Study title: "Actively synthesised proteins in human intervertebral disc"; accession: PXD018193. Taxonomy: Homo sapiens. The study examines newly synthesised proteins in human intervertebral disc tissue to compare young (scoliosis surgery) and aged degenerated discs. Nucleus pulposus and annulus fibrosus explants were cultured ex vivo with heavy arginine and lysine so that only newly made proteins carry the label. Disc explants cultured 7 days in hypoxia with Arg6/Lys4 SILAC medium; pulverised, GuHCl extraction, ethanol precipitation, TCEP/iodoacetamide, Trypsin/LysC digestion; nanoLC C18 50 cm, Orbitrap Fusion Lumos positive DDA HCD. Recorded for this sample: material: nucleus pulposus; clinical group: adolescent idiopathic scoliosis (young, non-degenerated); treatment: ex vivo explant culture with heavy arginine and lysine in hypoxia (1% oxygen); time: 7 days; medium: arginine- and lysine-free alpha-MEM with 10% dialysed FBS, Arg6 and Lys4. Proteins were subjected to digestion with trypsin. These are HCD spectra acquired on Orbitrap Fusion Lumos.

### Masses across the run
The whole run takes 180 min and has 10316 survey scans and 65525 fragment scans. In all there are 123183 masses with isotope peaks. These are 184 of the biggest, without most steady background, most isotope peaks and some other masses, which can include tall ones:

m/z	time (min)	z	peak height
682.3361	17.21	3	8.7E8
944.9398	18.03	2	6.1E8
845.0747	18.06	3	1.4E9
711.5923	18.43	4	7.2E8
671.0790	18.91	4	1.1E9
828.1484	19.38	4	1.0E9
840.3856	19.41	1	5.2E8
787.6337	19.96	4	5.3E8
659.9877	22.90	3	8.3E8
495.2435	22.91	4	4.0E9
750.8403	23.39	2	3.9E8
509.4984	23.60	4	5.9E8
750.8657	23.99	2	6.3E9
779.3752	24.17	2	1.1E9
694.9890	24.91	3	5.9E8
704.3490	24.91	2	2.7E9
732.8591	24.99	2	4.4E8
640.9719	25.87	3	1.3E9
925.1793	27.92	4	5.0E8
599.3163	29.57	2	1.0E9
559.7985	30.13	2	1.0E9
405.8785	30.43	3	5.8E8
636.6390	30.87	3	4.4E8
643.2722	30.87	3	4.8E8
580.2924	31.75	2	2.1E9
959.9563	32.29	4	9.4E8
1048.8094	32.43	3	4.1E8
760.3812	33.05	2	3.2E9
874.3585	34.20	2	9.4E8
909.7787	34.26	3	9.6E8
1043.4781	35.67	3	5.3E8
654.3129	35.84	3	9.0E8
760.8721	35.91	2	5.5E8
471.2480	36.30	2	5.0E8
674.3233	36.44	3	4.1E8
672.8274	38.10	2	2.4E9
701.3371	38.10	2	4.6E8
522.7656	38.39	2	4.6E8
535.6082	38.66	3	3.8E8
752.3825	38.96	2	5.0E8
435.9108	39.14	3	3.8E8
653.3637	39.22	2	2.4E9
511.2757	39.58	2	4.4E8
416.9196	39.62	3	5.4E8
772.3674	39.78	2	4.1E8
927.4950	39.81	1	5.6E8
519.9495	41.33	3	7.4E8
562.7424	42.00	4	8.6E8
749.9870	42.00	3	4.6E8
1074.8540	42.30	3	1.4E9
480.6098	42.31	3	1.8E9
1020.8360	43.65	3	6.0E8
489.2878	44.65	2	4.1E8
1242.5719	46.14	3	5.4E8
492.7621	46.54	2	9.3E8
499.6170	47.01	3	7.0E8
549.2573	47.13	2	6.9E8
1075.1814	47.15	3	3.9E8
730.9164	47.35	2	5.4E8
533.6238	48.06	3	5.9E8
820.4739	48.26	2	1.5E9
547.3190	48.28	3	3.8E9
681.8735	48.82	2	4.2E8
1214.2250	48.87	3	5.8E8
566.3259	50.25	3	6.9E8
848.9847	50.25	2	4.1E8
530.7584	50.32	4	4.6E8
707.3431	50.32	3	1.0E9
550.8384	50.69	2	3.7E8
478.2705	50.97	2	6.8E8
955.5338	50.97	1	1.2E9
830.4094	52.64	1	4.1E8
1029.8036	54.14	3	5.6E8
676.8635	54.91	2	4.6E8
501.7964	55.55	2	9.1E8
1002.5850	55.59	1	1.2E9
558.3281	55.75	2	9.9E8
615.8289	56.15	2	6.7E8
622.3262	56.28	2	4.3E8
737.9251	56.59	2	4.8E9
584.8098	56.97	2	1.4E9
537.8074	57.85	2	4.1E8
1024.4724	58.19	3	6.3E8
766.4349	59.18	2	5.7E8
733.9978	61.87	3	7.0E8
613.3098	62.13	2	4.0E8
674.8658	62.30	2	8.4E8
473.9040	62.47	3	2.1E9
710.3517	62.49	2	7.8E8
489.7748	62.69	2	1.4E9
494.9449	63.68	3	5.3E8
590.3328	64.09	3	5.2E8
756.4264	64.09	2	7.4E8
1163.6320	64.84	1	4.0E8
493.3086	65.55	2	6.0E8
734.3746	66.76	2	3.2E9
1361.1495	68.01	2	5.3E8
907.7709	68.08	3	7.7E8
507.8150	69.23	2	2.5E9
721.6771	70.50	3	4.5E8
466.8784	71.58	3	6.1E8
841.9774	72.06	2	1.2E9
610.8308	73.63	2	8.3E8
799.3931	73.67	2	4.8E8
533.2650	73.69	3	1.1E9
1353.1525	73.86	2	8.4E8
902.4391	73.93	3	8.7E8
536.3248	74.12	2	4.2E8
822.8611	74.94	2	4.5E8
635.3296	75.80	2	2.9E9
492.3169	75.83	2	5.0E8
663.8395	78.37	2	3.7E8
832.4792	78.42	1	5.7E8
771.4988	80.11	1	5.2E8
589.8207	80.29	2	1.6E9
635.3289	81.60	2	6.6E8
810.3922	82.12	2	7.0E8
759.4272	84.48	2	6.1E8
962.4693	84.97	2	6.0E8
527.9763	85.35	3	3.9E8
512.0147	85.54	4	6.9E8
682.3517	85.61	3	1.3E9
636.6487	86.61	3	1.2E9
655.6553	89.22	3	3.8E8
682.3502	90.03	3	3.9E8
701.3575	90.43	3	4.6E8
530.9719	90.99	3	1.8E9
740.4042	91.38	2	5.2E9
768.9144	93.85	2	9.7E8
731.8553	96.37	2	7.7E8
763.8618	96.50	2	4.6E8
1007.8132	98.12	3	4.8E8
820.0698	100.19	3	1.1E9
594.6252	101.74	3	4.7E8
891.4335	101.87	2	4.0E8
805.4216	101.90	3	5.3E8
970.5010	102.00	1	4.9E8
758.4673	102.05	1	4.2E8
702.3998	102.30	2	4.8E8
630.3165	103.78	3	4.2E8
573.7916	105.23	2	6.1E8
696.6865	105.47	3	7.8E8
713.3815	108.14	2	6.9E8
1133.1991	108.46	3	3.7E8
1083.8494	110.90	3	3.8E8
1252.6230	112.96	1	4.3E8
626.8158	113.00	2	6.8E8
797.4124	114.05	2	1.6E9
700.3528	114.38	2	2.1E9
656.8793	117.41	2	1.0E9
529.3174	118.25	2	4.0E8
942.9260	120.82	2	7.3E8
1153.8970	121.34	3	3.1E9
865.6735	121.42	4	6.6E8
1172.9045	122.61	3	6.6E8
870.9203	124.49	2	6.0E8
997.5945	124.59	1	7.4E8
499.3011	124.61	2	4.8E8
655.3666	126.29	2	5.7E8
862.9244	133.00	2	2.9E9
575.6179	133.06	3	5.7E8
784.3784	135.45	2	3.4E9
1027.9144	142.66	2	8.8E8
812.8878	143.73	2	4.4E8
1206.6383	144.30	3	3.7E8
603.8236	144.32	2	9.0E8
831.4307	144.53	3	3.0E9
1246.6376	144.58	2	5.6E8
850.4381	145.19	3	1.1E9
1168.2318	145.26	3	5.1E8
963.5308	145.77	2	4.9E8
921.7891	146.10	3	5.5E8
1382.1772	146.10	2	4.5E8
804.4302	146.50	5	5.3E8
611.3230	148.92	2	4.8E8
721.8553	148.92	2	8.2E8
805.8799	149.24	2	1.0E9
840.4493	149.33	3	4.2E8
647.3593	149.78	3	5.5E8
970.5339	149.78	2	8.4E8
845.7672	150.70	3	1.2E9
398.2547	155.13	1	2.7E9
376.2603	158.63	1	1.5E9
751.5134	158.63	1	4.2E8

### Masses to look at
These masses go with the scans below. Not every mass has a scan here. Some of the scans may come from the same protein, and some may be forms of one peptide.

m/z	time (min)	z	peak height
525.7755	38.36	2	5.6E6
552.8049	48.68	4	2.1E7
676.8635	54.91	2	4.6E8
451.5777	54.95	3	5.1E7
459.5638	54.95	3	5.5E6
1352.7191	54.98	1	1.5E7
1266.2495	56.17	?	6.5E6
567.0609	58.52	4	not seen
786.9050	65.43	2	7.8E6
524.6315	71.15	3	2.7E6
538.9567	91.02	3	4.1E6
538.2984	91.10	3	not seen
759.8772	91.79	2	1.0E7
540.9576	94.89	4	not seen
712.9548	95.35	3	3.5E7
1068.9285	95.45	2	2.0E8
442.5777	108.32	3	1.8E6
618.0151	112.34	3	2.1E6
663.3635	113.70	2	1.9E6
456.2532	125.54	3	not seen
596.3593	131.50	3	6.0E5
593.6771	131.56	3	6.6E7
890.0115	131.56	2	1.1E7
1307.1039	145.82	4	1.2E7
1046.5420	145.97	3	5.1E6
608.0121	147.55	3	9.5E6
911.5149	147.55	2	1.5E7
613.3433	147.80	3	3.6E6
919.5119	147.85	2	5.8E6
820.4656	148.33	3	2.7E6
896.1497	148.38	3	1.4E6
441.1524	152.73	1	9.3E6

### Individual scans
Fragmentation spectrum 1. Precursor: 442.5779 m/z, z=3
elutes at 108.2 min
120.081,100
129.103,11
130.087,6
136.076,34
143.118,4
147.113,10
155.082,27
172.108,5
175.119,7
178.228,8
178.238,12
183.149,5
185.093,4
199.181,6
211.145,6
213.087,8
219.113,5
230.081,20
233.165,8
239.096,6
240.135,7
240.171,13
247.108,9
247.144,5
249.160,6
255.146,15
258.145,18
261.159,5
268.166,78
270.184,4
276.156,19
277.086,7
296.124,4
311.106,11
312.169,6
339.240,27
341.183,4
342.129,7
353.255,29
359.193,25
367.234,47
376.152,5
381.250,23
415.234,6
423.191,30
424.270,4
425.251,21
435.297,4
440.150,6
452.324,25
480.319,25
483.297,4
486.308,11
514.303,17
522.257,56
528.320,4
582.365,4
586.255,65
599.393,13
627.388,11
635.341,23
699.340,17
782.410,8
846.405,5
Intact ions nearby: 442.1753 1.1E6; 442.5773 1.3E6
Peak labels: 120.08 (F immonium), 129.10 (y1-H2O), 130.09 (y1-NH3), 136.08 (Y immonium), 147.11 (y1), 155.08 (int(PG)), 183.15 (a2), 211.15 (b2), 233.17 (int(FL-CO)), 240.17 (a3), 247.14 (int(VF)), 258.15 (y2-H2O), 261.16 (int(FL)), 268.17 (b3), 270.18 (int(GLV)), 276.16 (y2), 277.09 (int(M[Oxidation]E)), 311.11 (int(YM[Oxidation])), 353.26 (a4), 359.19 (y3-CH4SO), 367.23 (int(PGLV)), 381.25 (b4), 423.19 (y3), 440.15 (int(YM[Oxidation]E)), 452.32 (a5), 480.32 (b5), 514.30 (int(PGLVF)), 522.26 (y4-CH4SO), 586.26 (y4), 599.39 (a6), 627.39 (b6), 635.34 (y5-CH4SO), 699.34 (y5), 782.41 (y6-CH4SO), 846.41 (y6)
Plausible peptides:
  LPGLVFLYM[Oxidation]EK [almost certain]
Protein: Prolargin (PRELP, P51888)

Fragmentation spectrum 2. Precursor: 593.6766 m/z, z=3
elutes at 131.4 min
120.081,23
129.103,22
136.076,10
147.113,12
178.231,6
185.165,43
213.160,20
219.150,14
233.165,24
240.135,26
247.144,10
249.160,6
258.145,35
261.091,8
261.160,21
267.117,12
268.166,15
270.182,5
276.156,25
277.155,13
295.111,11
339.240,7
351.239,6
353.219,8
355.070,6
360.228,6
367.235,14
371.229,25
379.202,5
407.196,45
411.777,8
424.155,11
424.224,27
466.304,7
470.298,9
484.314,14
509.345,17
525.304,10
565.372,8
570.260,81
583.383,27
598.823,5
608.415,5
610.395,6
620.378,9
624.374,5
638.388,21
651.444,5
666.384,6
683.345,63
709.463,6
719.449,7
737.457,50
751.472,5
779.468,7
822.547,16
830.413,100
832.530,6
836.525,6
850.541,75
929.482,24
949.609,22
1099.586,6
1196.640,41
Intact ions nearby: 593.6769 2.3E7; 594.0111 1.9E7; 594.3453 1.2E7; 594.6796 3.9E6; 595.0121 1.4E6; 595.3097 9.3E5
Peak labels: 120.08 (F immonium), 129.10 (y1-H2O), 136.08 (Y immonium), 147.11 (y1), 185.17 (a2), 213.16 (b2), 219.15 (int(VF-CO)), 233.17 (int(FL-CO)), 247.14 (int(VF)), 249.16 (int(LY-CO)), 258.15 (y2-H2O), 261.09 (int(ME)), 261.16 (int(FL)), 267.12 (int(YM-CO)), 268.17 (int(LPG)), 270.18 (int(GLV)), 276.16 (y2), 277.16 (int(LY)), 295.11 (int(YM)), 339.24 (int(KLP)), 353.22 (int(LEK-H2O)), 360.23 (b7-H2O^2), 367.24 (int(PGLV)), 371.23 (int(LEK)), 407.20 (y3), 424.16 (int(YME)), 424.22 (int(FLY)), 466.30 (b9-H2O^2), 470.30 (b4), 484.31 (int(LEKL)), 565.37 (b5-H2O), 570.26 (y4), 583.38 (b5), 598.82 (y10^2), 683.35 (y5), 709.46 (a7), 719.45 (b7-H2O), 737.46 (b7), 822.55 (a8), 830.41 (y6), 832.53 (b8-H2O), 850.54 (b8), 929.48 (y7), 949.61 (b9), 1099.59 (y9), 1196.64 (y10)
Plausible peptides:
  VLEKLPGLVFLYMEK [almost certain]
Protein: Prolargin (PRELP, P51888)

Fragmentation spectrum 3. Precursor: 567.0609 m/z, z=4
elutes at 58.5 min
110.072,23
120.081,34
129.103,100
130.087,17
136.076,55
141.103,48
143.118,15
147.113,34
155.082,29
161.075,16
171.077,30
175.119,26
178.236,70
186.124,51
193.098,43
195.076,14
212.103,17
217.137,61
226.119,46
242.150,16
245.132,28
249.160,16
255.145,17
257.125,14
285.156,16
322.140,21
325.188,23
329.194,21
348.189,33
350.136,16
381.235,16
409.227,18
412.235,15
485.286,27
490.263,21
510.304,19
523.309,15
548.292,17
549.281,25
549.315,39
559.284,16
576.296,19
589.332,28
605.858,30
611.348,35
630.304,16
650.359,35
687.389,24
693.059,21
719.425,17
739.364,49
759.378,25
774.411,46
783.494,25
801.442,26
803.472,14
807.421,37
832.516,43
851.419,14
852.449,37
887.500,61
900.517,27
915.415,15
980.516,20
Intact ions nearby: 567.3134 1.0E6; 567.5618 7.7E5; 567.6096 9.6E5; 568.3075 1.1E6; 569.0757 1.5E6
Peak labels: 110.07 (H immonium), 129.10 (y1-H2O), 130.09 (y1-NH3), 136.08 (Y immonium), 147.11 (y1), 186.12 (b1), 325.19 (b5-H2O^2), 348.19 (y3), 559.28 (y9^2), 576.30 (y5), 650.36 (y17^3), 739.36 (y6), 852.45 (y7)
Plausible peptides:
  [Carbamidomethyl]-KMPPRVPTAIHQLYLDSNK [less likely]
  K[Carbamidomethyl]MPPRVPTAIHQLYLDSNK [less likely]
These differ only in where the modification sits.
Protein: Prolargin (PRELP, P51888), if the peptide is right

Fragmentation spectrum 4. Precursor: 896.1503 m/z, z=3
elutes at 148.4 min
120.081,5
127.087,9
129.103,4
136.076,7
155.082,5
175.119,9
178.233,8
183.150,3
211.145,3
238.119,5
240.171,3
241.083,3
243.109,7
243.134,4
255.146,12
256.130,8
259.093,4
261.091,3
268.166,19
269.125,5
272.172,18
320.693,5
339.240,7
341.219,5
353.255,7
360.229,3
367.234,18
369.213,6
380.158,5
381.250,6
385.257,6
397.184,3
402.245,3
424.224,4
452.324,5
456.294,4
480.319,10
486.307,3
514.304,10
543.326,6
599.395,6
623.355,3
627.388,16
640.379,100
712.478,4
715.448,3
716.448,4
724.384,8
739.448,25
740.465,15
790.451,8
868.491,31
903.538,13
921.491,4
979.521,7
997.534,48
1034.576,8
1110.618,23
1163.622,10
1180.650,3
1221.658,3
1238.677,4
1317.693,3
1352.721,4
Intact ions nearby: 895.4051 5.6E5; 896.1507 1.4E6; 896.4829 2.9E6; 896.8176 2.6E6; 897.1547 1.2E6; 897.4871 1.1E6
Peak labels: none made
Plausible peptides: unassigned

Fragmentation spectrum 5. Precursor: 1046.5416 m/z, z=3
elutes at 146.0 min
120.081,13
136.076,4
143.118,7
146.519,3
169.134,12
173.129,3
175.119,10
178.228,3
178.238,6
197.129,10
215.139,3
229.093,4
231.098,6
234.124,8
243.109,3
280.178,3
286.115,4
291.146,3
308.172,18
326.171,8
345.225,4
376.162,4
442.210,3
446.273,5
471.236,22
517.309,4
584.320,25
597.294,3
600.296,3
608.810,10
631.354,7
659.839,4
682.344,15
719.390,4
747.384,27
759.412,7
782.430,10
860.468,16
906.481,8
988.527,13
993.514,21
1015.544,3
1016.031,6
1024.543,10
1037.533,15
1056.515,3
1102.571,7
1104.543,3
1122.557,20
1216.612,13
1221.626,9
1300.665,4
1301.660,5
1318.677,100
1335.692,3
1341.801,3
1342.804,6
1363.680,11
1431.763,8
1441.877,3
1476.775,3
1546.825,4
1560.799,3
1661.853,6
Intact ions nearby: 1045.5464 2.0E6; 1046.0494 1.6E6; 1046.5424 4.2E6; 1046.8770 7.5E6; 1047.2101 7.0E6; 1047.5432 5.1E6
Peak labels: 120.08 (F immonium), 136.08 (Y immonium), 143.12 (a1), 169.13 (int(PV-CO)), 175.12 (y1), 197.13 (int(PV)), 215.14 (int(IT)), 229.09 (int(NN)), 231.10 (int(TE)), 243.11 (int(QN)), 280.18 (a2), 308.17 (b2), 326.17 (int(PVE)), 345.23 (y3), 376.16 (int(NNF)), 446.27 (y4), 471.24 (b3), 517.31 (y5), 584.32 (b4), 600.30 (b9-NH3^2), 608.81 (b9^2), 631.35 (y6), 659.84 (y12^2), 682.34 (b10^2), 719.39 (a5), 747.38 (b5), 759.41 (y7), 860.47 (b6), 906.48 (y8), 988.53 (b7), 993.51 (y9), 1102.57 (b8), 1104.54 (y10-H2O), 1122.56 (y10), 1216.61 (b9), 1221.63 (y11), 1300.67 (y12-H2O), 1301.66 (y12-NH3), 1318.68 (y12), 1335.69 (a10), 1363.68 (b10), 1431.76 (y13), 1476.78 (b11), 1560.80 (y14), 1661.85 (y15)
Plausible peptides:
  [Carbamidomethyl]-IHYLYLQNNFITELPVESFQNATGLR [more likely than not]
  IH[Carbamidomethyl]YLYLQNNFITELPVESFQNATGLR [less likely]
These differ only in where the modification sits.
Protein: Prolargin (PRELP, P51888), if the peptide is right

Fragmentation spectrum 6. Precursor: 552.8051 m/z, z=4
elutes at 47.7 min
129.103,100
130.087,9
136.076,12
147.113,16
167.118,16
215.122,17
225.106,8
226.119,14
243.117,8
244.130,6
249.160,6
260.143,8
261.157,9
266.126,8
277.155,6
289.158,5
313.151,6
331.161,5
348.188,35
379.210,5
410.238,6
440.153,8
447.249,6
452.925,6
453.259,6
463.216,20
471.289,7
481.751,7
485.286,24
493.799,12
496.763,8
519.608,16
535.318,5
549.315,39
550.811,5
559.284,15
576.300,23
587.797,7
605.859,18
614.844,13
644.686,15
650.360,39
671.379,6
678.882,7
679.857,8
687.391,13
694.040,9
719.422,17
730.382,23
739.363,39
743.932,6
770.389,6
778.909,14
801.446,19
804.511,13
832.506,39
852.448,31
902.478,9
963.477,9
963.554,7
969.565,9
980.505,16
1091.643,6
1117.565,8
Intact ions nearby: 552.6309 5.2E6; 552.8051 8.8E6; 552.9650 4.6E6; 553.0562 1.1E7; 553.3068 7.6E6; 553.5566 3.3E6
Peak labels: 129.10 (y1-H2O), 130.09 (y1-NH3), 136.08 (Y immonium), 147.11 (y1), 243.12 (b2-NH3), 244.13 (y2-NH3), 249.16 (int(LY-CO)), 260.14 (b2), 261.16 (y2), 266.13 (int(HQ)), 277.16 (int(LY)), 331.16 (y3-NH3), 348.19 (y3), 379.21 (int(IHQ)), 410.24 (b11^3), 452.93 (b12^3), 453.26 (b12^3+i), 463.22 (y4), 481.75 (y8-H2O^2), 559.28 (y9^2), 576.30 (y5), 650.36 (y17^3), 678.88 (b12^2), 694.04 (y18^3), 739.36 (y6), 852.45 (y7), 963.48 (y8-NH3), 980.51 (y8), 1091.64 (b10), 1117.57 (y9)
Plausible peptides:
  KMPPRVPTAIHQLYLDSNK [almost certain]
Protein: Prolargin (PRELP, P51888)

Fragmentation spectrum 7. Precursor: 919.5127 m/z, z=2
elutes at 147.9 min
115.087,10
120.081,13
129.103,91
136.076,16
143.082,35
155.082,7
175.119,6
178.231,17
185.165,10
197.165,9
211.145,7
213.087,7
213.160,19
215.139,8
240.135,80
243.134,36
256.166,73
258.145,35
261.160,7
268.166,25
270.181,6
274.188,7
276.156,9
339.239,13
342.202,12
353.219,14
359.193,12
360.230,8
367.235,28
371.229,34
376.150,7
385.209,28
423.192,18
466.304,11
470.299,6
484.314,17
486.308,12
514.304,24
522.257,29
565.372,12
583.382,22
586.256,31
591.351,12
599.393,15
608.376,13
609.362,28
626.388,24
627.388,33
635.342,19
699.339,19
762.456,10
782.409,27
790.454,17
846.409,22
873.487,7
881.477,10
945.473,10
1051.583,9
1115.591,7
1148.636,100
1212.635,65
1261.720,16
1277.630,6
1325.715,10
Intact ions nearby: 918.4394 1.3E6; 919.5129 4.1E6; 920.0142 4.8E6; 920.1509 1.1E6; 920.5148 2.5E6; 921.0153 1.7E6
Relative to scan 1, this peptide measures about 512.30 Da heavier. The peaks in common include scan 1's y2, y3, y4, y5 and y6.
Peak labels: 115.09 (a1), 120.08 (F immonium), 129.10 (y1-H2O), 136.08 (Y immonium), 143.08 (b1), 256.17 (b2), 258.15 (y2-H2O), 268.17 (int(LPG)), 270.18 (int(GLV)), 276.16 (y2), 339.24 (int(KLP)), 353.22 (int(LEK-H2O)), 359.19 (y3-CH4SO), 360.23 (int(LVF)), 367.24 (int(PGLV)), 371.23 (int(LEK)), 385.21 (b3), 423.19 (y3), 484.31 (int(LEKL)), 514.30 (int(PGLVF)), 522.26 (y4-CH4SO), 586.26 (y4), 608.38 (b5-H2O), 609.36 (b5-NH3), 626.39 (b5), 627.39 (int(PGLVFL)), 635.34 (y5-CH4SO), 699.34 (y5), 762.46 (b7-H2O), 782.41 (y6-CH4SO), 846.41 (y6), 881.48 (y7-CH4SO), 945.47 (y7), 1051.58 (y9-CH4SO), 1115.59 (y9), 1148.64 (y10-CH4SO), 1212.64 (y10), 1261.72 (y11-CH4SO), 1325.72 (y11)
Plausible peptides:
  [Carbamyl]-VLEKLPGLVFLYM[Oxidation]EK [highly likely]
Protein: Prolargin (PRELP, P51888)

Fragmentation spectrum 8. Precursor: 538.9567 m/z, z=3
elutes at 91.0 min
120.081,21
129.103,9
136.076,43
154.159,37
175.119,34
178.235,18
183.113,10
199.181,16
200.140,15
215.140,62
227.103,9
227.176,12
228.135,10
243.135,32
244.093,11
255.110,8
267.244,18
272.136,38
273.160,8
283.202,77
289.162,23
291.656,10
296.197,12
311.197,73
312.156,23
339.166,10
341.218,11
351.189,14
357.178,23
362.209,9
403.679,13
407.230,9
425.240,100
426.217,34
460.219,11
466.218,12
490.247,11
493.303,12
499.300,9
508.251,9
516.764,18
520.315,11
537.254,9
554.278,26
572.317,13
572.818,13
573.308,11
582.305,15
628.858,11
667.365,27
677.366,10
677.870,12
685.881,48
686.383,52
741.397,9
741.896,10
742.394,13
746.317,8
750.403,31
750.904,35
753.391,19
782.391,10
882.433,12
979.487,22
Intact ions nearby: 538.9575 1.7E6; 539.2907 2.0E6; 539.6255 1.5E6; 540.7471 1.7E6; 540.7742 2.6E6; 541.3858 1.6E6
Peak labels: 175.12 (y1), 215.14 (a2), 243.14 (b2), 272.14 (y2-NH3), 289.16 (y2), 339.17 (b3-H2O), 341.22 (int(NLL)), 357.18 (b3), 403.68 (y6^2), 460.22 (y7^2), 508.25 (y8-NH3^2), 516.76 (y8^2), 537.25 (y4-NH3), 554.28 (y4), 573.31 (y9^2), 667.37 (y5), 677.87 (y11-H2O^2)
Plausible peptides:
  LENLLLLDLQHNR and an aluminium ion in place of three protons (+23.958 Da), position not fixed by the fragments [highly likely]
Protein: Prolargin (PRELP, P51888)

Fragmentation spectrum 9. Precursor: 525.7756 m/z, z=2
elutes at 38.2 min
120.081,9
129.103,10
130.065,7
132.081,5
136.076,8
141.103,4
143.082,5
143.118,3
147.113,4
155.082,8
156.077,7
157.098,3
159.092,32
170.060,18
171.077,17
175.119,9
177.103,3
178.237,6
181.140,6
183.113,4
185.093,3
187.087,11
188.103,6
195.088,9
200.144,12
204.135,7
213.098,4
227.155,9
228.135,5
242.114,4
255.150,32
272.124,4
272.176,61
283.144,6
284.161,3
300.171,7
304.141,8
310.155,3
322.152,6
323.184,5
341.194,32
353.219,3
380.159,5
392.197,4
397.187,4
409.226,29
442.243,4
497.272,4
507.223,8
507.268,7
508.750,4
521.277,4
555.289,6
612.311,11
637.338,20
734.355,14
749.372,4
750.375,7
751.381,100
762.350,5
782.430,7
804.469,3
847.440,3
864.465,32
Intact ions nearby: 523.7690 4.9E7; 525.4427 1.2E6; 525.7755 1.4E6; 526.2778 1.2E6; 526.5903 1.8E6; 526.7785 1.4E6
Peak labels: 159.09 (W immonium), 181.14 (y1), 228.14 (int(IN)), 272.18 (a2), 300.17 (b2), 392.20 (y3-NH3), 397.19 (b3-NH3), 409.23 (y3), 507.22 (y4-NH3), 637.34 (y5), 734.36 (y6-NH3), 751.38 (y6), 847.44 (y7-NH3), 864.47 (y7)
Plausible peptides:
  WINLDNNR[Label:13C(6)] [almost certain]
Protein: Prolargin (PRELP, P51888)

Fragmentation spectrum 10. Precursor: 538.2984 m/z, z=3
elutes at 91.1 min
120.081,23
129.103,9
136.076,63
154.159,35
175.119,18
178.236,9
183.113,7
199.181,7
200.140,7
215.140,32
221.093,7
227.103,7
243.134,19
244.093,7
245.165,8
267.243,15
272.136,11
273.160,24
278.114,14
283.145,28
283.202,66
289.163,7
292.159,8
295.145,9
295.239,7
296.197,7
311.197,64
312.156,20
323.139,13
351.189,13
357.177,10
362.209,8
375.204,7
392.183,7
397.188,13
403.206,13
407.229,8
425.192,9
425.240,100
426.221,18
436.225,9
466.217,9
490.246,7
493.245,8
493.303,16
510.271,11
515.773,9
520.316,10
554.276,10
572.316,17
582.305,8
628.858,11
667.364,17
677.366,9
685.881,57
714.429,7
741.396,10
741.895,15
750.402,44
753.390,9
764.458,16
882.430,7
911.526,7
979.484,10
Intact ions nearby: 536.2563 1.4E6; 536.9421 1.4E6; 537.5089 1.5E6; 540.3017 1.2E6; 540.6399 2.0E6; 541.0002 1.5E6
Compared with scan 8, this peptide measures about 1.97 Da lighter. The peaks in common include that scan's b2, b3, y1, y2, y4 and y5. Moved by the same mass, divided by the ion's charge: scan 8's y8^2 to 515.77, y9^2 to 572.32.
Peak labels: 175.12 (y1), 215.14 (a2), 243.13 (b2), 272.14 (y2-NH3), 289.16 (y2), 357.18 (b3), 426.22 (y3), 515.77 (y8^2), 554.28 (y4), 572.32 (y9^2), 628.86 (y10^2), 667.36 (y5), 677.37 (y11-NH3^2), 685.88 (y11^2), 741.40 (y12-H2O^2), 741.90 (y12-NH3^2), 750.40 (y12^2)
Plausible peptides:
  LENLLLLDLQHNR and a sodium ion in place of a proton (+21.982 Da), position not fixed by the fragments [highly likely]
Protein: Prolargin (PRELP, P51888)

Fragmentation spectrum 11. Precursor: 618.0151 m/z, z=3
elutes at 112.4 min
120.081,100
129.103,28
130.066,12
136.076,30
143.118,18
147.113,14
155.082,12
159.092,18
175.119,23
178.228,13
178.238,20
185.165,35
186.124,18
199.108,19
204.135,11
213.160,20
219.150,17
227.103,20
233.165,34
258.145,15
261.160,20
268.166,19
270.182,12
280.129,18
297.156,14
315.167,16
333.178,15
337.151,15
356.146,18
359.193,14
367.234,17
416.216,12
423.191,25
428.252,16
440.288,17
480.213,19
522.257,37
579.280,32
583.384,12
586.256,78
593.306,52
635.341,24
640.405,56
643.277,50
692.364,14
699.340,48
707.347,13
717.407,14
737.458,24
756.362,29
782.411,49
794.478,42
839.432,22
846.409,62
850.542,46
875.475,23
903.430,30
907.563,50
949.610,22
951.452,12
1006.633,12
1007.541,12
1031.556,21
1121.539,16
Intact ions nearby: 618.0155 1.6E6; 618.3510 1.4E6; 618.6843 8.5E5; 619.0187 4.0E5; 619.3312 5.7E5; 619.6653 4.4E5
Peak labels: 120.08 (F immonium), 129.10 (a1), 136.08 (Y immonium), 147.11 (y1), 258.15 (y2-H2O), 268.17 (int(LPG)), 270.18 (b2), 359.19 (y3-CH4SO), 367.23 (int(PGLV)), 423.19 (y3), 522.26 (y4-CH4SO), 586.26 (y4), 635.34 (y5-CH4SO), 640.41 (b5), 699.34 (y5), 737.46 (b6), 782.41 (y6-CH4SO), 794.48 (b7), 846.41 (y6), 907.56 (b8), 1006.63 (b9)
Plausible peptides:
  [Carbamidomethyl]-VLEKLPGLVFLYM[Oxidation]EK [less likely]
  VLEKLPGLVFLYM[Oxidation]E[Carbamidomethyl]K [less likely]
These differ only in where the modification sits.
Protein: Prolargin (PRELP, P51888), if the peptide is right

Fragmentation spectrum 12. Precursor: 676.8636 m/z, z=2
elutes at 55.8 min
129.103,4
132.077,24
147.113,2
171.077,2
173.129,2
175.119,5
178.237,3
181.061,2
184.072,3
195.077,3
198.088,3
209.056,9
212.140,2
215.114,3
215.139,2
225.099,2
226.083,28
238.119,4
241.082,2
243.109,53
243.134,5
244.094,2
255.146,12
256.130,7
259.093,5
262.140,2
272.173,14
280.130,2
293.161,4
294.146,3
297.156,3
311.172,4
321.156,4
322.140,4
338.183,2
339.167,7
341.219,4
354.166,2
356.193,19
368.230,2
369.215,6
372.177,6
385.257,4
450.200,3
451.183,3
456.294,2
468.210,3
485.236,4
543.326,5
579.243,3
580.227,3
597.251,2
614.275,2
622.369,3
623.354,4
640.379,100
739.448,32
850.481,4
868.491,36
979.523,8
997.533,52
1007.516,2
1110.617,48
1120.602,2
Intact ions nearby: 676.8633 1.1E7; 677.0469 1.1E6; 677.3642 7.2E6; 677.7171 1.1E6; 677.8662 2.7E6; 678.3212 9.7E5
Peak labels: 175.12 (y1), 215.11 (a2), 215.14 (int(LE-CO)), 225.10 (b2-H2O), 226.08 (b2-NH3), 238.12 (int(PSA-H2O)), 241.08 (int(EE-H2O)), 243.11 (b2), 243.13 (int(LE)), 255.15 (y2-NH3), 256.13 (int(PSA)), 259.09 (int(EE)), 272.17 (y2), 338.18 (b3-H2O), 339.17 (b3-NH3), 354.17 (int(LEE-H2O)), 356.19 (b3), 368.23 (y3-NH3), 369.22 (int(PSAL)), 372.18 (int(LEE)), 385.26 (y3), 456.29 (y4), 468.21 (b4-NH3), 485.24 (b4), 543.33 (y5), 597.25 (b5-NH3), 614.28 (b5), 622.37 (y6-H2O), 623.35 (y6-NH3), 640.38 (y6), 739.45 (y7), 850.48 (y8-H2O), 868.49 (y8), 979.52 (y9-H2O), 997.53 (y9), 1110.62 (y10)
Plausible peptides:
  NQLEEVPSALPR [almost certain]
Protein: Prolargin (PRELP, P51888)

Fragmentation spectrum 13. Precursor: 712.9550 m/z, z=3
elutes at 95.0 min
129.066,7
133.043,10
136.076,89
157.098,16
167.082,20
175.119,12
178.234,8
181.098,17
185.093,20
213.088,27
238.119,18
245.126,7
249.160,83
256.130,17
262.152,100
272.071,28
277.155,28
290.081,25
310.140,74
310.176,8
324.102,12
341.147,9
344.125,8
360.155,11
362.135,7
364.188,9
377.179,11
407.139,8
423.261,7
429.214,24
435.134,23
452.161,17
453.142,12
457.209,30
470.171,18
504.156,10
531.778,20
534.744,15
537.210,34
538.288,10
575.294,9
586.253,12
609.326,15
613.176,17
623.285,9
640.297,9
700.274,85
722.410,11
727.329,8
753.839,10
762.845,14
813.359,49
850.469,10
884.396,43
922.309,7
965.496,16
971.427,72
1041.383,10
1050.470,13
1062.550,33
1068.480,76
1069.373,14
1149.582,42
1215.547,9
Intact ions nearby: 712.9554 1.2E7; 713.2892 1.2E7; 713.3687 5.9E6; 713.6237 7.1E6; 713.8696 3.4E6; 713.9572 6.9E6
Peak labels: 133.04 (C(cam) immonium), 136.08 (Y immonium), 157.10 (int(PS-CO)), 167.08 (int(PS-H2O)), 175.12 (y1), 185.09 (int(PS)), 213.09 (int(PD)), 238.12 (int(PSA-H2O)), 245.13 (y2-NH3), 249.16 (int(LY-CO)), 256.13 (int(PSA)), 262.15 (y2), 272.07 (b2-H2O), 277.16 (int(LY)), 290.08 (b2), 310.14 (int(PPD)), 324.10 (int(C[Carbamidomethyl]Y)), 360.16 (y3-NH3), 377.18 (y3), 435.13 (b3-H2O), 453.14 (b3), 457.21 (int(PPDF)), 470.17 (int(C[Carbamidomethyl]PPD)), 534.74 (y9^2), 537.21 (y4), 613.18 (b4), 700.27 (y5), 753.84 (y13-H2O^2), 762.85 (y13^2), 813.36 (y6), 884.40 (y7), 922.31 (b7), 971.43 (y8), 1041.38 (a8), 1050.47 (y9-H2O), 1068.48 (y9), 1069.37 (b8), 1215.55 (y10)
Plausible peptides:
  EC[Carbamidomethyl]YC[Carbamidomethyl]PPDFPSALYC[Carbamidomethyl]DSR [almost certain]
Protein: Prolargin (PRELP, P51888)

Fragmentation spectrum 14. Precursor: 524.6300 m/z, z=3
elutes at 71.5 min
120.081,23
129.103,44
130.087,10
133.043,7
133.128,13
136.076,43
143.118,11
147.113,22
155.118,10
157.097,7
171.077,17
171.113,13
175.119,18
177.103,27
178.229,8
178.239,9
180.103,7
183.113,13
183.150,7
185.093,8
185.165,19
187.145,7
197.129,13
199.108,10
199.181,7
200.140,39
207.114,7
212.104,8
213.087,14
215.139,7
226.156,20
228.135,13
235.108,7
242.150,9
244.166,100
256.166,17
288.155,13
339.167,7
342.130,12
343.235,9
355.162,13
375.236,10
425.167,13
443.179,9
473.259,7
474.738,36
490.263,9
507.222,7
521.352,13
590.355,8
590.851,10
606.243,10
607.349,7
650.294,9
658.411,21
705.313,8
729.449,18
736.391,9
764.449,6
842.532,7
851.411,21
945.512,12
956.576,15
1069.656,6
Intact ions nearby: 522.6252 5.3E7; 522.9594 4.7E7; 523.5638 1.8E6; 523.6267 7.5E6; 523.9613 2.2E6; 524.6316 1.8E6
Peak labels: 200.14 (a2), 228.14 (b2), 521.35 (y4), 590.85 (y10-NH3^2), 658.41 (y5), 729.45 (y6), 842.53 (y7), 956.58 (y8), 1069.66 (y9)
Plausible peptides:
  NLM[Oxidation]QLNLAHNILR[Label:13C(6)] [highly likely]
Protein: Prolargin (PRELP, P51888)

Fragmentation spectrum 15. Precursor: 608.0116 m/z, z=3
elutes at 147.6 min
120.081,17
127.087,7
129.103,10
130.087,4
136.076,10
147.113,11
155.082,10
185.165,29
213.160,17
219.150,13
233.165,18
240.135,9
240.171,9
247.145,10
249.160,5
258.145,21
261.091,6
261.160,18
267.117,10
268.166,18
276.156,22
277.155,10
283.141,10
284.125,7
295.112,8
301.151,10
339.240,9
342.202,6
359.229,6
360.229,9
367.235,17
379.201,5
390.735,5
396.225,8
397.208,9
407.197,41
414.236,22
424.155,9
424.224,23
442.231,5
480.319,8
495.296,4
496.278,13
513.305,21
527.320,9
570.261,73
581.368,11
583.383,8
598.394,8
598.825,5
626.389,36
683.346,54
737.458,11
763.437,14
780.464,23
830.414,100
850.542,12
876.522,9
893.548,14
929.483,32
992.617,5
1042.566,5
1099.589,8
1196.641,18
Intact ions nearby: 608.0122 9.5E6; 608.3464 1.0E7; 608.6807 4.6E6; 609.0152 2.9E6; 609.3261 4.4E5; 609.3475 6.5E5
Compared with scan 7, the neutral mass is about 16.00 Da lighter. Recurring here: that scan's b5 and y2. Moved by the same mass: scan 7's y3 to 407.20, y4 to 570.26, y5 to 683.35, y6 to 830.41, y7 to 929.48.
Peak labels: 120.08 (F immonium), 127.09 (int(PG-CO)), 129.10 (y1-H2O), 130.09 (y1-NH3), 136.08 (Y immonium), 147.11 (y1), 155.08 (int(PG)), 185.17 (a2), 213.16 (b2), 219.15 (int(VF-CO)), 233.17 (int(FL-CO)), 247.15 (int(VF)), 249.16 (int(LY-CO)), 258.15 (y2-H2O), 261.09 (int(ME)), 261.16 (int(FL)), 267.12 (int(YM-CO)), 268.17 (int(LPG)), 276.16 (y2), 277.16 (int(LY)), 283.14 (int(EK[Carbamyl]-H2O)), 295.11 (int(YM)), 301.15 (int(EK[Carbamyl])), 342.20 (b3), 360.23 (int(LVF)), 367.24 (int(PGLV)), 390.74 (b7^2), 396.23 (int(LEK[Carbamyl]-H2O)), 407.20 (y3), 414.24 (int(LEK[Carbamyl])), 424.16 (int(YME)), 424.22 (int(FLY)), 495.30 (b4-H2O), 496.28 (b4-NH3), 513.31 (b4), 527.32 (int(LEK[Carbamyl]L)), 570.26 (y4), 598.39 (a5), 598.83 (y10^2), 626.39 (b5), 683.35 (y5), 763.44 (b7-NH3), 780.46 (b7), 830.41 (y6), 876.52 (b8-NH3), 893.55 (b8), 929.48 (y7), 992.62 (b9), 1042.57 (y8), 1099.59 (y9), 1196.64 (y10)
Plausible peptides:
  VLEK[Carbamyl]LPGLVFLYMEK [highly likely]
Protein: Prolargin (PRELP, P51888)

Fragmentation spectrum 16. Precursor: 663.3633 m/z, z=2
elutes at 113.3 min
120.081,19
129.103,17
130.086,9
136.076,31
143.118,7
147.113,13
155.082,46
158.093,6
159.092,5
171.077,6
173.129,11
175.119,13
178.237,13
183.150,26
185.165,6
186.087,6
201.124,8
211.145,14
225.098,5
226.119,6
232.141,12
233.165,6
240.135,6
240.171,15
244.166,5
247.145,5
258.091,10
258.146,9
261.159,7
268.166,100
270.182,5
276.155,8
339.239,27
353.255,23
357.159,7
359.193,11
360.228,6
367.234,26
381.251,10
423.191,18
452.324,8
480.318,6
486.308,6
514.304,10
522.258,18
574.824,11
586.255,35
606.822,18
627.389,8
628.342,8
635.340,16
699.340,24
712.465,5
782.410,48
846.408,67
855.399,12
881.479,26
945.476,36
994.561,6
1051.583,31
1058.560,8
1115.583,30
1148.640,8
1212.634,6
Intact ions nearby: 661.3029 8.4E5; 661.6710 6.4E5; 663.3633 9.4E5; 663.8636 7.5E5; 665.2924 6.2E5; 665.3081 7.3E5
Same neutral mass as scan 1, in a different charge state, but 5 min later. Shared peaks include that scan's b5, b6, y1, y2, y3, y4, y5 and y6.
Peak labels: 120.08 (F immonium), 129.10 (y1-H2O), 130.09 (y1-NH3), 136.08 (Y immonium), 147.11 (y1), 155.08 (int(PG)), 183.15 (a2), 211.15 (b2), 233.17 (int(FL-CO)), 240.17 (a3), 247.15 (int(VF)), 258.15 (y2-H2O), 261.16 (int(FL)), 268.17 (b3), 270.18 (int(GLV)), 276.16 (y2), 353.26 (a4), 359.19 (y3-CH4SO), 360.23 (int(LVF)), 367.23 (int(PGLV)), 381.25 (b4), 423.19 (y3), 452.32 (a5), 480.32 (b5), 514.30 (int(PGLVF)), 522.26 (y4-CH4SO), 574.82 (y10-CH4SO^2), 586.26 (y4), 606.82 (y10^2), 627.39 (b6), 635.34 (y5-CH4SO), 699.34 (y5), 782.41 (y6-CH4SO), 846.41 (y6), 881.48 (y7-CH4SO), 945.48 (y7), 994.56 (y8-CH4SO), 1051.58 (y9-CH4SO), 1058.56 (y8), 1115.58 (y9), 1148.64 (y10-CH4SO), 1212.63 (y10)
Plausible peptides:
  LPGLVFLYM[Oxidation]EK [almost certain]
Protein: Prolargin (PRELP, P51888)

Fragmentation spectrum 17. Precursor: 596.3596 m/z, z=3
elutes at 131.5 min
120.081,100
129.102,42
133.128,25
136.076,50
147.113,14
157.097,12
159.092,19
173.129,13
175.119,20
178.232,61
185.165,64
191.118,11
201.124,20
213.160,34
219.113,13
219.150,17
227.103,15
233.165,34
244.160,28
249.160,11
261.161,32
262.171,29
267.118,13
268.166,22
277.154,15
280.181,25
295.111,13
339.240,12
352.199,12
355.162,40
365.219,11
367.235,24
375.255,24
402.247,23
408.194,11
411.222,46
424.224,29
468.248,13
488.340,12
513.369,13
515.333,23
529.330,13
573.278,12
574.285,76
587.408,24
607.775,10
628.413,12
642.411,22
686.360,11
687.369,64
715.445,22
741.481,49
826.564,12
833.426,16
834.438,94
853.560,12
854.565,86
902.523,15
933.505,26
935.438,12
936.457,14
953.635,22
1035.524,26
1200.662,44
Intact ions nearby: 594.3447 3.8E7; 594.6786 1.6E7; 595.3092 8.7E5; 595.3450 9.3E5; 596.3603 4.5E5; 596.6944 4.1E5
Peak labels: 120.08 (F immonium), 133.13 (y1-H2O), 136.08 (Y immonium), 185.17 (a2), 213.16 (b2), 233.17 (int(FL-CO)), 249.16 (int(LY-CO)), 261.16 (int(FL)), 262.17 (y2-H2O), 267.12 (int(YM-CO)), 268.17 (int(LPG)), 277.15 (int(LY)), 280.18 (y2), 295.11 (int(YM)), 367.24 (int(PGLV)), 375.26 (int(LEK[Label:2H(4)])), 408.19 (int(LYM)), 411.22 (y3), 424.22 (int(FLY)), 488.34 (int(LEK[Label:2H(4)]L)), 574.29 (y4), 587.41 (b5), 687.37 (y5), 741.48 (b7), 834.44 (y6), 854.57 (b8), 933.51 (y7), 953.64 (b9), 1200.66 (y10)
Plausible peptides:
  VLEK[Label:2H(4)]LPGLVFLYMEK[Label:2H(4)] [almost certain]
Protein: Prolargin (PRELP, P51888)

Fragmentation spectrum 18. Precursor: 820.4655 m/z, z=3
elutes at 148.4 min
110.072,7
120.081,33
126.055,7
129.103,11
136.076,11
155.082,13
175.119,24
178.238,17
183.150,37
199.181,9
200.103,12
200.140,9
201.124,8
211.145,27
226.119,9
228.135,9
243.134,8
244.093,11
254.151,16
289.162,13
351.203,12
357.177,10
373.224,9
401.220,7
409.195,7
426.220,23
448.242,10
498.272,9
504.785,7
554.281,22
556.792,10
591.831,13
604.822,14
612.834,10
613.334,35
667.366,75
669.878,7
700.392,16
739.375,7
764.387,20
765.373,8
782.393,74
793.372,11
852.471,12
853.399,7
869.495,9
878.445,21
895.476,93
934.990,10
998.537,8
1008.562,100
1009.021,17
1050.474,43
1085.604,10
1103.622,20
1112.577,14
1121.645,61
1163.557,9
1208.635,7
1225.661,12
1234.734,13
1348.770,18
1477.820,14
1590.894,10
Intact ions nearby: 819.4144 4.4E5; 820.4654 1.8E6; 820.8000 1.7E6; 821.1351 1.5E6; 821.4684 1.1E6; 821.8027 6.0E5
Peak labels: none made
Plausible peptides: none found

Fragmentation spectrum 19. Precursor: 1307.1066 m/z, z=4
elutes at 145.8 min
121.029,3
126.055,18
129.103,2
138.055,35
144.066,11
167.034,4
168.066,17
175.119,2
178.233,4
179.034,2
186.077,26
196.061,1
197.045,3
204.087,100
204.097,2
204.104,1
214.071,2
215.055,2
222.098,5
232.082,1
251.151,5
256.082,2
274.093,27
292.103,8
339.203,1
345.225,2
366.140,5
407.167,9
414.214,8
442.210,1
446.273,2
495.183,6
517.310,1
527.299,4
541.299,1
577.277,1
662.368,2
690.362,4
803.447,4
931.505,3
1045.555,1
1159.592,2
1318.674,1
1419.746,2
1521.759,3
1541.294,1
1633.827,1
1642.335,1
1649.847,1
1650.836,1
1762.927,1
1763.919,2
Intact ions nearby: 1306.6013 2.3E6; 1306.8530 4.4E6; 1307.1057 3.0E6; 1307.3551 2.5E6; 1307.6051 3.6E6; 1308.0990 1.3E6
Peak labels: none made
Plausible peptides: unidentified

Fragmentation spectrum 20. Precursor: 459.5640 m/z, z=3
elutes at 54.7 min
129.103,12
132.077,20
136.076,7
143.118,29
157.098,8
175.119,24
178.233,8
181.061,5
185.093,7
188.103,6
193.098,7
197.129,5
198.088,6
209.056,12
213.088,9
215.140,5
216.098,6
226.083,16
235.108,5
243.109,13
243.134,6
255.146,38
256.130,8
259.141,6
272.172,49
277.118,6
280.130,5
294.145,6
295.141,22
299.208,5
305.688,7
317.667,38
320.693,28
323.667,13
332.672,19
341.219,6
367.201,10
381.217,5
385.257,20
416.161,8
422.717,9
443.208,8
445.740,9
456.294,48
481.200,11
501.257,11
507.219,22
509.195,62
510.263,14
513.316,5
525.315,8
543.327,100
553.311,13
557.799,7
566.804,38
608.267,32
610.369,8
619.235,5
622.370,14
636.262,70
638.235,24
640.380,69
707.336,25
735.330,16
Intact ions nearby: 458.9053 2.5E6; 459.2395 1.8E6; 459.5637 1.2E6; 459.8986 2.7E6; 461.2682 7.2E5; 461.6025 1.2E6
Relative to scan 12, the neutral mass is about 23.96 Da heavier. Shared peaks include that scan's b2, y1, y2, y3, y4, y5 and y6. Shifted by that mass: that scan's b4 to 509.20, b5 to 638.24.
Peak labels: 157.10 (int(PS-CO)), 175.12 (y1), 185.09 (int(PS)), 197.13 (int(VP)), 226.08 (b2-NH3), 243.11 (b2), 255.15 (y2-NH3), 256.13 (int(PSA)), 272.17 (y2), 320.69 (y6^2), 385.26 (y3), 456.29 (y4), 481.20 (a4), 509.20 (b4), 525.32 (y5-H2O), 543.33 (y5), 622.37 (y6-H2O), 638.24 (b5), 640.38 (y6)
Plausible peptides:
  NQLEEVPSALPR + an aluminium ion in place of three protons (+23.958 Da) (site open) [highly likely]
Protein: Prolargin (PRELP, P51888)

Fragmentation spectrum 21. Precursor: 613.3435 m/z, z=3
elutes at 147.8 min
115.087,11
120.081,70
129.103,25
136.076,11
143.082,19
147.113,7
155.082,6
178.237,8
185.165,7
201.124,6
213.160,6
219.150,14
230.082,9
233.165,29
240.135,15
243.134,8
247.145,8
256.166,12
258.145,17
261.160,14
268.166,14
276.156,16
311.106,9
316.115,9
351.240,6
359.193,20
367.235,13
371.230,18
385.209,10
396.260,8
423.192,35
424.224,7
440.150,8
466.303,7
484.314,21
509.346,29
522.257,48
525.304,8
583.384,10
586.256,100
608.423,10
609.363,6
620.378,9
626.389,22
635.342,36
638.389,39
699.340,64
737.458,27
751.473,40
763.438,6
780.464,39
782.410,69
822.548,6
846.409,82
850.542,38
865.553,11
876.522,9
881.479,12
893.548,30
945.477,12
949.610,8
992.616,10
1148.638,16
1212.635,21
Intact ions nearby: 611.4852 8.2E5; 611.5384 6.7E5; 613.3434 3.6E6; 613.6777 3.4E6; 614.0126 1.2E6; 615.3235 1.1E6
Same neutral mass as scan 7, at another charge and at about the same time. The peaks in common include scan 7's b5, y2, y3, y4, y5, y6, y7 and y10.
Peak labels: 115.09 (a1), 120.08 (F immonium), 129.10 (y1-H2O), 136.08 (Y immonium), 143.08 (b1), 147.11 (y1), 155.08 (int(PG)), 185.17 (int(LV-CO)), 213.16 (int(LV)), 219.15 (int(VF-CO)), 233.17 (int(FL-CO)), 243.13 (int(LE)), 247.15 (int(VF)), 256.17 (b2), 258.15 (y2-H2O), 261.16 (int(FL)), 268.17 (int(LPG)), 276.16 (y2), 311.11 (int(YM[Oxidation])), 359.19 (y3-CH4SO), 367.24 (int(PGLV)), 371.23 (int(LEK)), 385.21 (b3), 396.26 (int(KLPG)), 423.19 (y3), 424.22 (int(FLY)), 440.15 (int(YM[Oxidation]E)), 484.31 (int(LEKL)), 522.26 (y4-CH4SO), 586.26 (y4), 609.36 (b5-NH3), 626.39 (b5), 635.34 (y5-CH4SO), 699.34 (y5), 763.44 (b7-NH3), 780.46 (b7), 782.41 (y6-CH4SO), 846.41 (y6), 865.55 (a8), 876.52 (b8-NH3), 881.48 (y7-CH4SO), 893.55 (b8), 945.48 (y7), 992.62 (b9), 1148.64 (y10-CH4SO), 1212.64 (y10)
Plausible peptides:
  [Carbamyl]-VLEKLPGLVFLYM[Oxidation]EK [highly likely]
Protein: Prolargin (PRELP, P51888)

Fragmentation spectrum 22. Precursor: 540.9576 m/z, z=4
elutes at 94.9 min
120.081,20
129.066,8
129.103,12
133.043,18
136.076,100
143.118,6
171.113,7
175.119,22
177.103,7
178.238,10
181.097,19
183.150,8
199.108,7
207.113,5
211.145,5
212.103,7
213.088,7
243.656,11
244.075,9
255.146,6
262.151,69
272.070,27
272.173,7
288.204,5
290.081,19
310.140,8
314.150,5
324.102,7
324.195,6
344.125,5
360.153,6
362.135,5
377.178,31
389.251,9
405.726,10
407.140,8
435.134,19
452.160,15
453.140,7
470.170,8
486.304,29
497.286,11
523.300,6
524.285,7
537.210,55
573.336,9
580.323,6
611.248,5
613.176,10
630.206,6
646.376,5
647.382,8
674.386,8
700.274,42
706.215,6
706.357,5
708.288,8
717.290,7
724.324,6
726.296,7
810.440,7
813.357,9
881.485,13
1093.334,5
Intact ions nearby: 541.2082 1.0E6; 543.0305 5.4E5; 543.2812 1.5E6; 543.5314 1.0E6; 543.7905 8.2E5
Compared with scan 13, this peptide measures about 23.96 Da heavier. The peaks in common include scan 13's b3, b4, y1, y2, y3, y4, y5 and y6. Shifted by that mass: scan 13's b8 to 1093.33.
Peak labels: 120.08 (F immonium), 133.04 (C(cam) immonium), 136.08 (Y immonium), 175.12 (y1), 262.15 (y2), 272.07 (b2-H2O), 290.08 (b2), 324.10 (int(C[Carbamidomethyl]Y)), 360.15 (y3-NH3), 377.18 (y3), 435.13 (b3-H2O), 453.14 (b3), 537.21 (y4), 613.18 (b4), 700.27 (y5), 717.29 (y12-H2O^2), 726.30 (y12^2), 813.36 (y6), 1093.33 (b8)
Plausible peptides:
  EC[Carbamidomethyl]YC[Carbamidomethyl]PPDFPSALYC[Carbamidomethyl]DSR plus an aluminium ion in place of three protons (+23.958 Da), site not determined [highly likely]
Protein: Prolargin (PRELP, P51888)

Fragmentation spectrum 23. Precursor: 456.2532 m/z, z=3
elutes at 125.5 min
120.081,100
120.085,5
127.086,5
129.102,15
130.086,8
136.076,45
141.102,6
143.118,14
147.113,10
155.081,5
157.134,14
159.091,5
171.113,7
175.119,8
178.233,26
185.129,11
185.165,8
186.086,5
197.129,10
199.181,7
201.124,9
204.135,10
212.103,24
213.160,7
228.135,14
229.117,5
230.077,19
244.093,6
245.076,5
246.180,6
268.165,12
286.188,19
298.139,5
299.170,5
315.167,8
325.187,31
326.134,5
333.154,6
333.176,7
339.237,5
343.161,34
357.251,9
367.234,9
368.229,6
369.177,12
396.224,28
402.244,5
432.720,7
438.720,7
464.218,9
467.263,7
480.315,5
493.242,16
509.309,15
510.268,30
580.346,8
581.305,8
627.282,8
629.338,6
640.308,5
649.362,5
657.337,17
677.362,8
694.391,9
Against scan 16, the neutral mass is about 41.03 Da heavier. The peaks in common include that scan's b3, b5 and y1. Moved by the same mass: that scan's y3 to 464.22, y4 to 627.28.
Peak labels: 120.08 (F immonium), 129.10 (y1-H2O), 130.09 (y1-NH3), 136.08 (Y immonium), 147.11 (y1), 268.17 (b3), 315.17 (y2-H2O), 333.18 (y2), 367.23 (int(PGLV)), 464.22 (y3), 480.32 (b5), 627.28 (y4)
Plausible peptides:
  LPGLVFLYME[Carbamidomethyl]K [more likely than not]
Protein: Prolargin (PRELP, P51888), if the peptide is right

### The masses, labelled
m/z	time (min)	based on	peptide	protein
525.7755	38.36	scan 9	WINLDNNR[Label:13C(6)]	PRELP
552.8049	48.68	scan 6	KMPPRVPTAIHQLYLDSNK	PRELP
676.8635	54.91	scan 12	NQLEEVPSALPR	PRELP
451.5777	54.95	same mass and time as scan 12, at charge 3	NQLEEVPSALPR	PRELP
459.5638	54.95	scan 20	NQLEEVPSALPR and an aluminium ion in place of three protons (+23.958 Da), position not fixed by the fragments	PRELP
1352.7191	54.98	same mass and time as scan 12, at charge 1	NQLEEVPSALPR	PRELP
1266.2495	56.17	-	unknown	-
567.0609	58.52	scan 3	[Carbamidomethyl]-KMPPRVPTAIHQLYLDSNK (only a guess)	PRELP, if the peptide is right
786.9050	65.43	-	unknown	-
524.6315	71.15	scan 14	NLM[Oxidation]QLNLAHNILR[Label:13C(6)]	PRELP
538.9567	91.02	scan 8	LENLLLLDLQHNR + an aluminium ion in place of three protons (+23.958 Da) (site open)	PRELP
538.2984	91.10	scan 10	LENLLLLDLQHNR with a sodium ion in place of a proton (+21.982 Da); the site is not settled	PRELP
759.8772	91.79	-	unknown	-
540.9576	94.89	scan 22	EC[Carbamidomethyl]YC[Carbamidomethyl]PPDFPSALYC[Carbamidomethyl]DSR plus an aluminium ion in place of three protons (+23.958 Da), site not determined	PRELP
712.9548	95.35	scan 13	EC[Carbamidomethyl]YC[Carbamidomethyl]PPDFPSALYC[Carbamidomethyl]DSR	PRELP
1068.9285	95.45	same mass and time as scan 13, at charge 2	EC[Carbamidomethyl]YC[Carbamidomethyl]PPDFPSALYC[Carbamidomethyl]DSR	PRELP
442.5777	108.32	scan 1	LPGLVFLYM[Oxidation]EK	PRELP
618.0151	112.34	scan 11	[Carbamidomethyl]-VLEKLPGLVFLYM[Oxidation]EK (only a guess)	PRELP, if the peptide is right
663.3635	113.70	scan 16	LPGLVFLYM[Oxidation]EK	PRELP
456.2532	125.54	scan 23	LPGLVFLYME[Carbamidomethyl]K (uncertain)	PRELP, if the peptide is right
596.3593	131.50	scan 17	VLEK[Label:2H(4)]LPGLVFLYMEK[Label:2H(4)]	PRELP
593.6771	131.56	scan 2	VLEKLPGLVFLYMEK	PRELP
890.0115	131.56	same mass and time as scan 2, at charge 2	VLEKLPGLVFLYMEK	PRELP
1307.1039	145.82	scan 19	unknown	-
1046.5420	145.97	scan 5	[Carbamidomethyl]-IHYLYLQNNFITELPVESFQNATGLR (uncertain)	PRELP, if the peptide is right
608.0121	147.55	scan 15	VLEK[Carbamyl]LPGLVFLYMEK	PRELP
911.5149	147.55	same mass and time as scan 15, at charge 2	VLEK[Carbamyl]LPGLVFLYMEK	PRELP
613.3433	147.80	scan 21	[Carbamyl]-VLEKLPGLVFLYM[Oxidation]EK	PRELP
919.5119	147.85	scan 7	[Carbamyl]-VLEKLPGLVFLYM[Oxidation]EK	PRELP
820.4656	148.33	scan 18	unknown	-
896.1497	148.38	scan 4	unknown	-
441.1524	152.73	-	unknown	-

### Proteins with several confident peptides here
- Scans 1, 2, 6, 7, 8, 9, 10, 12, 13, 14, 15, 16, 17, 20, 21 and 22: 8 peptides of Prolargin (PRELP, P51888). These scans cover residues 76-92, 130-137, 145-171, 194-206 and 222-253 of its 382 residues. Scans 3, 5, 11 and 23 may belong here too.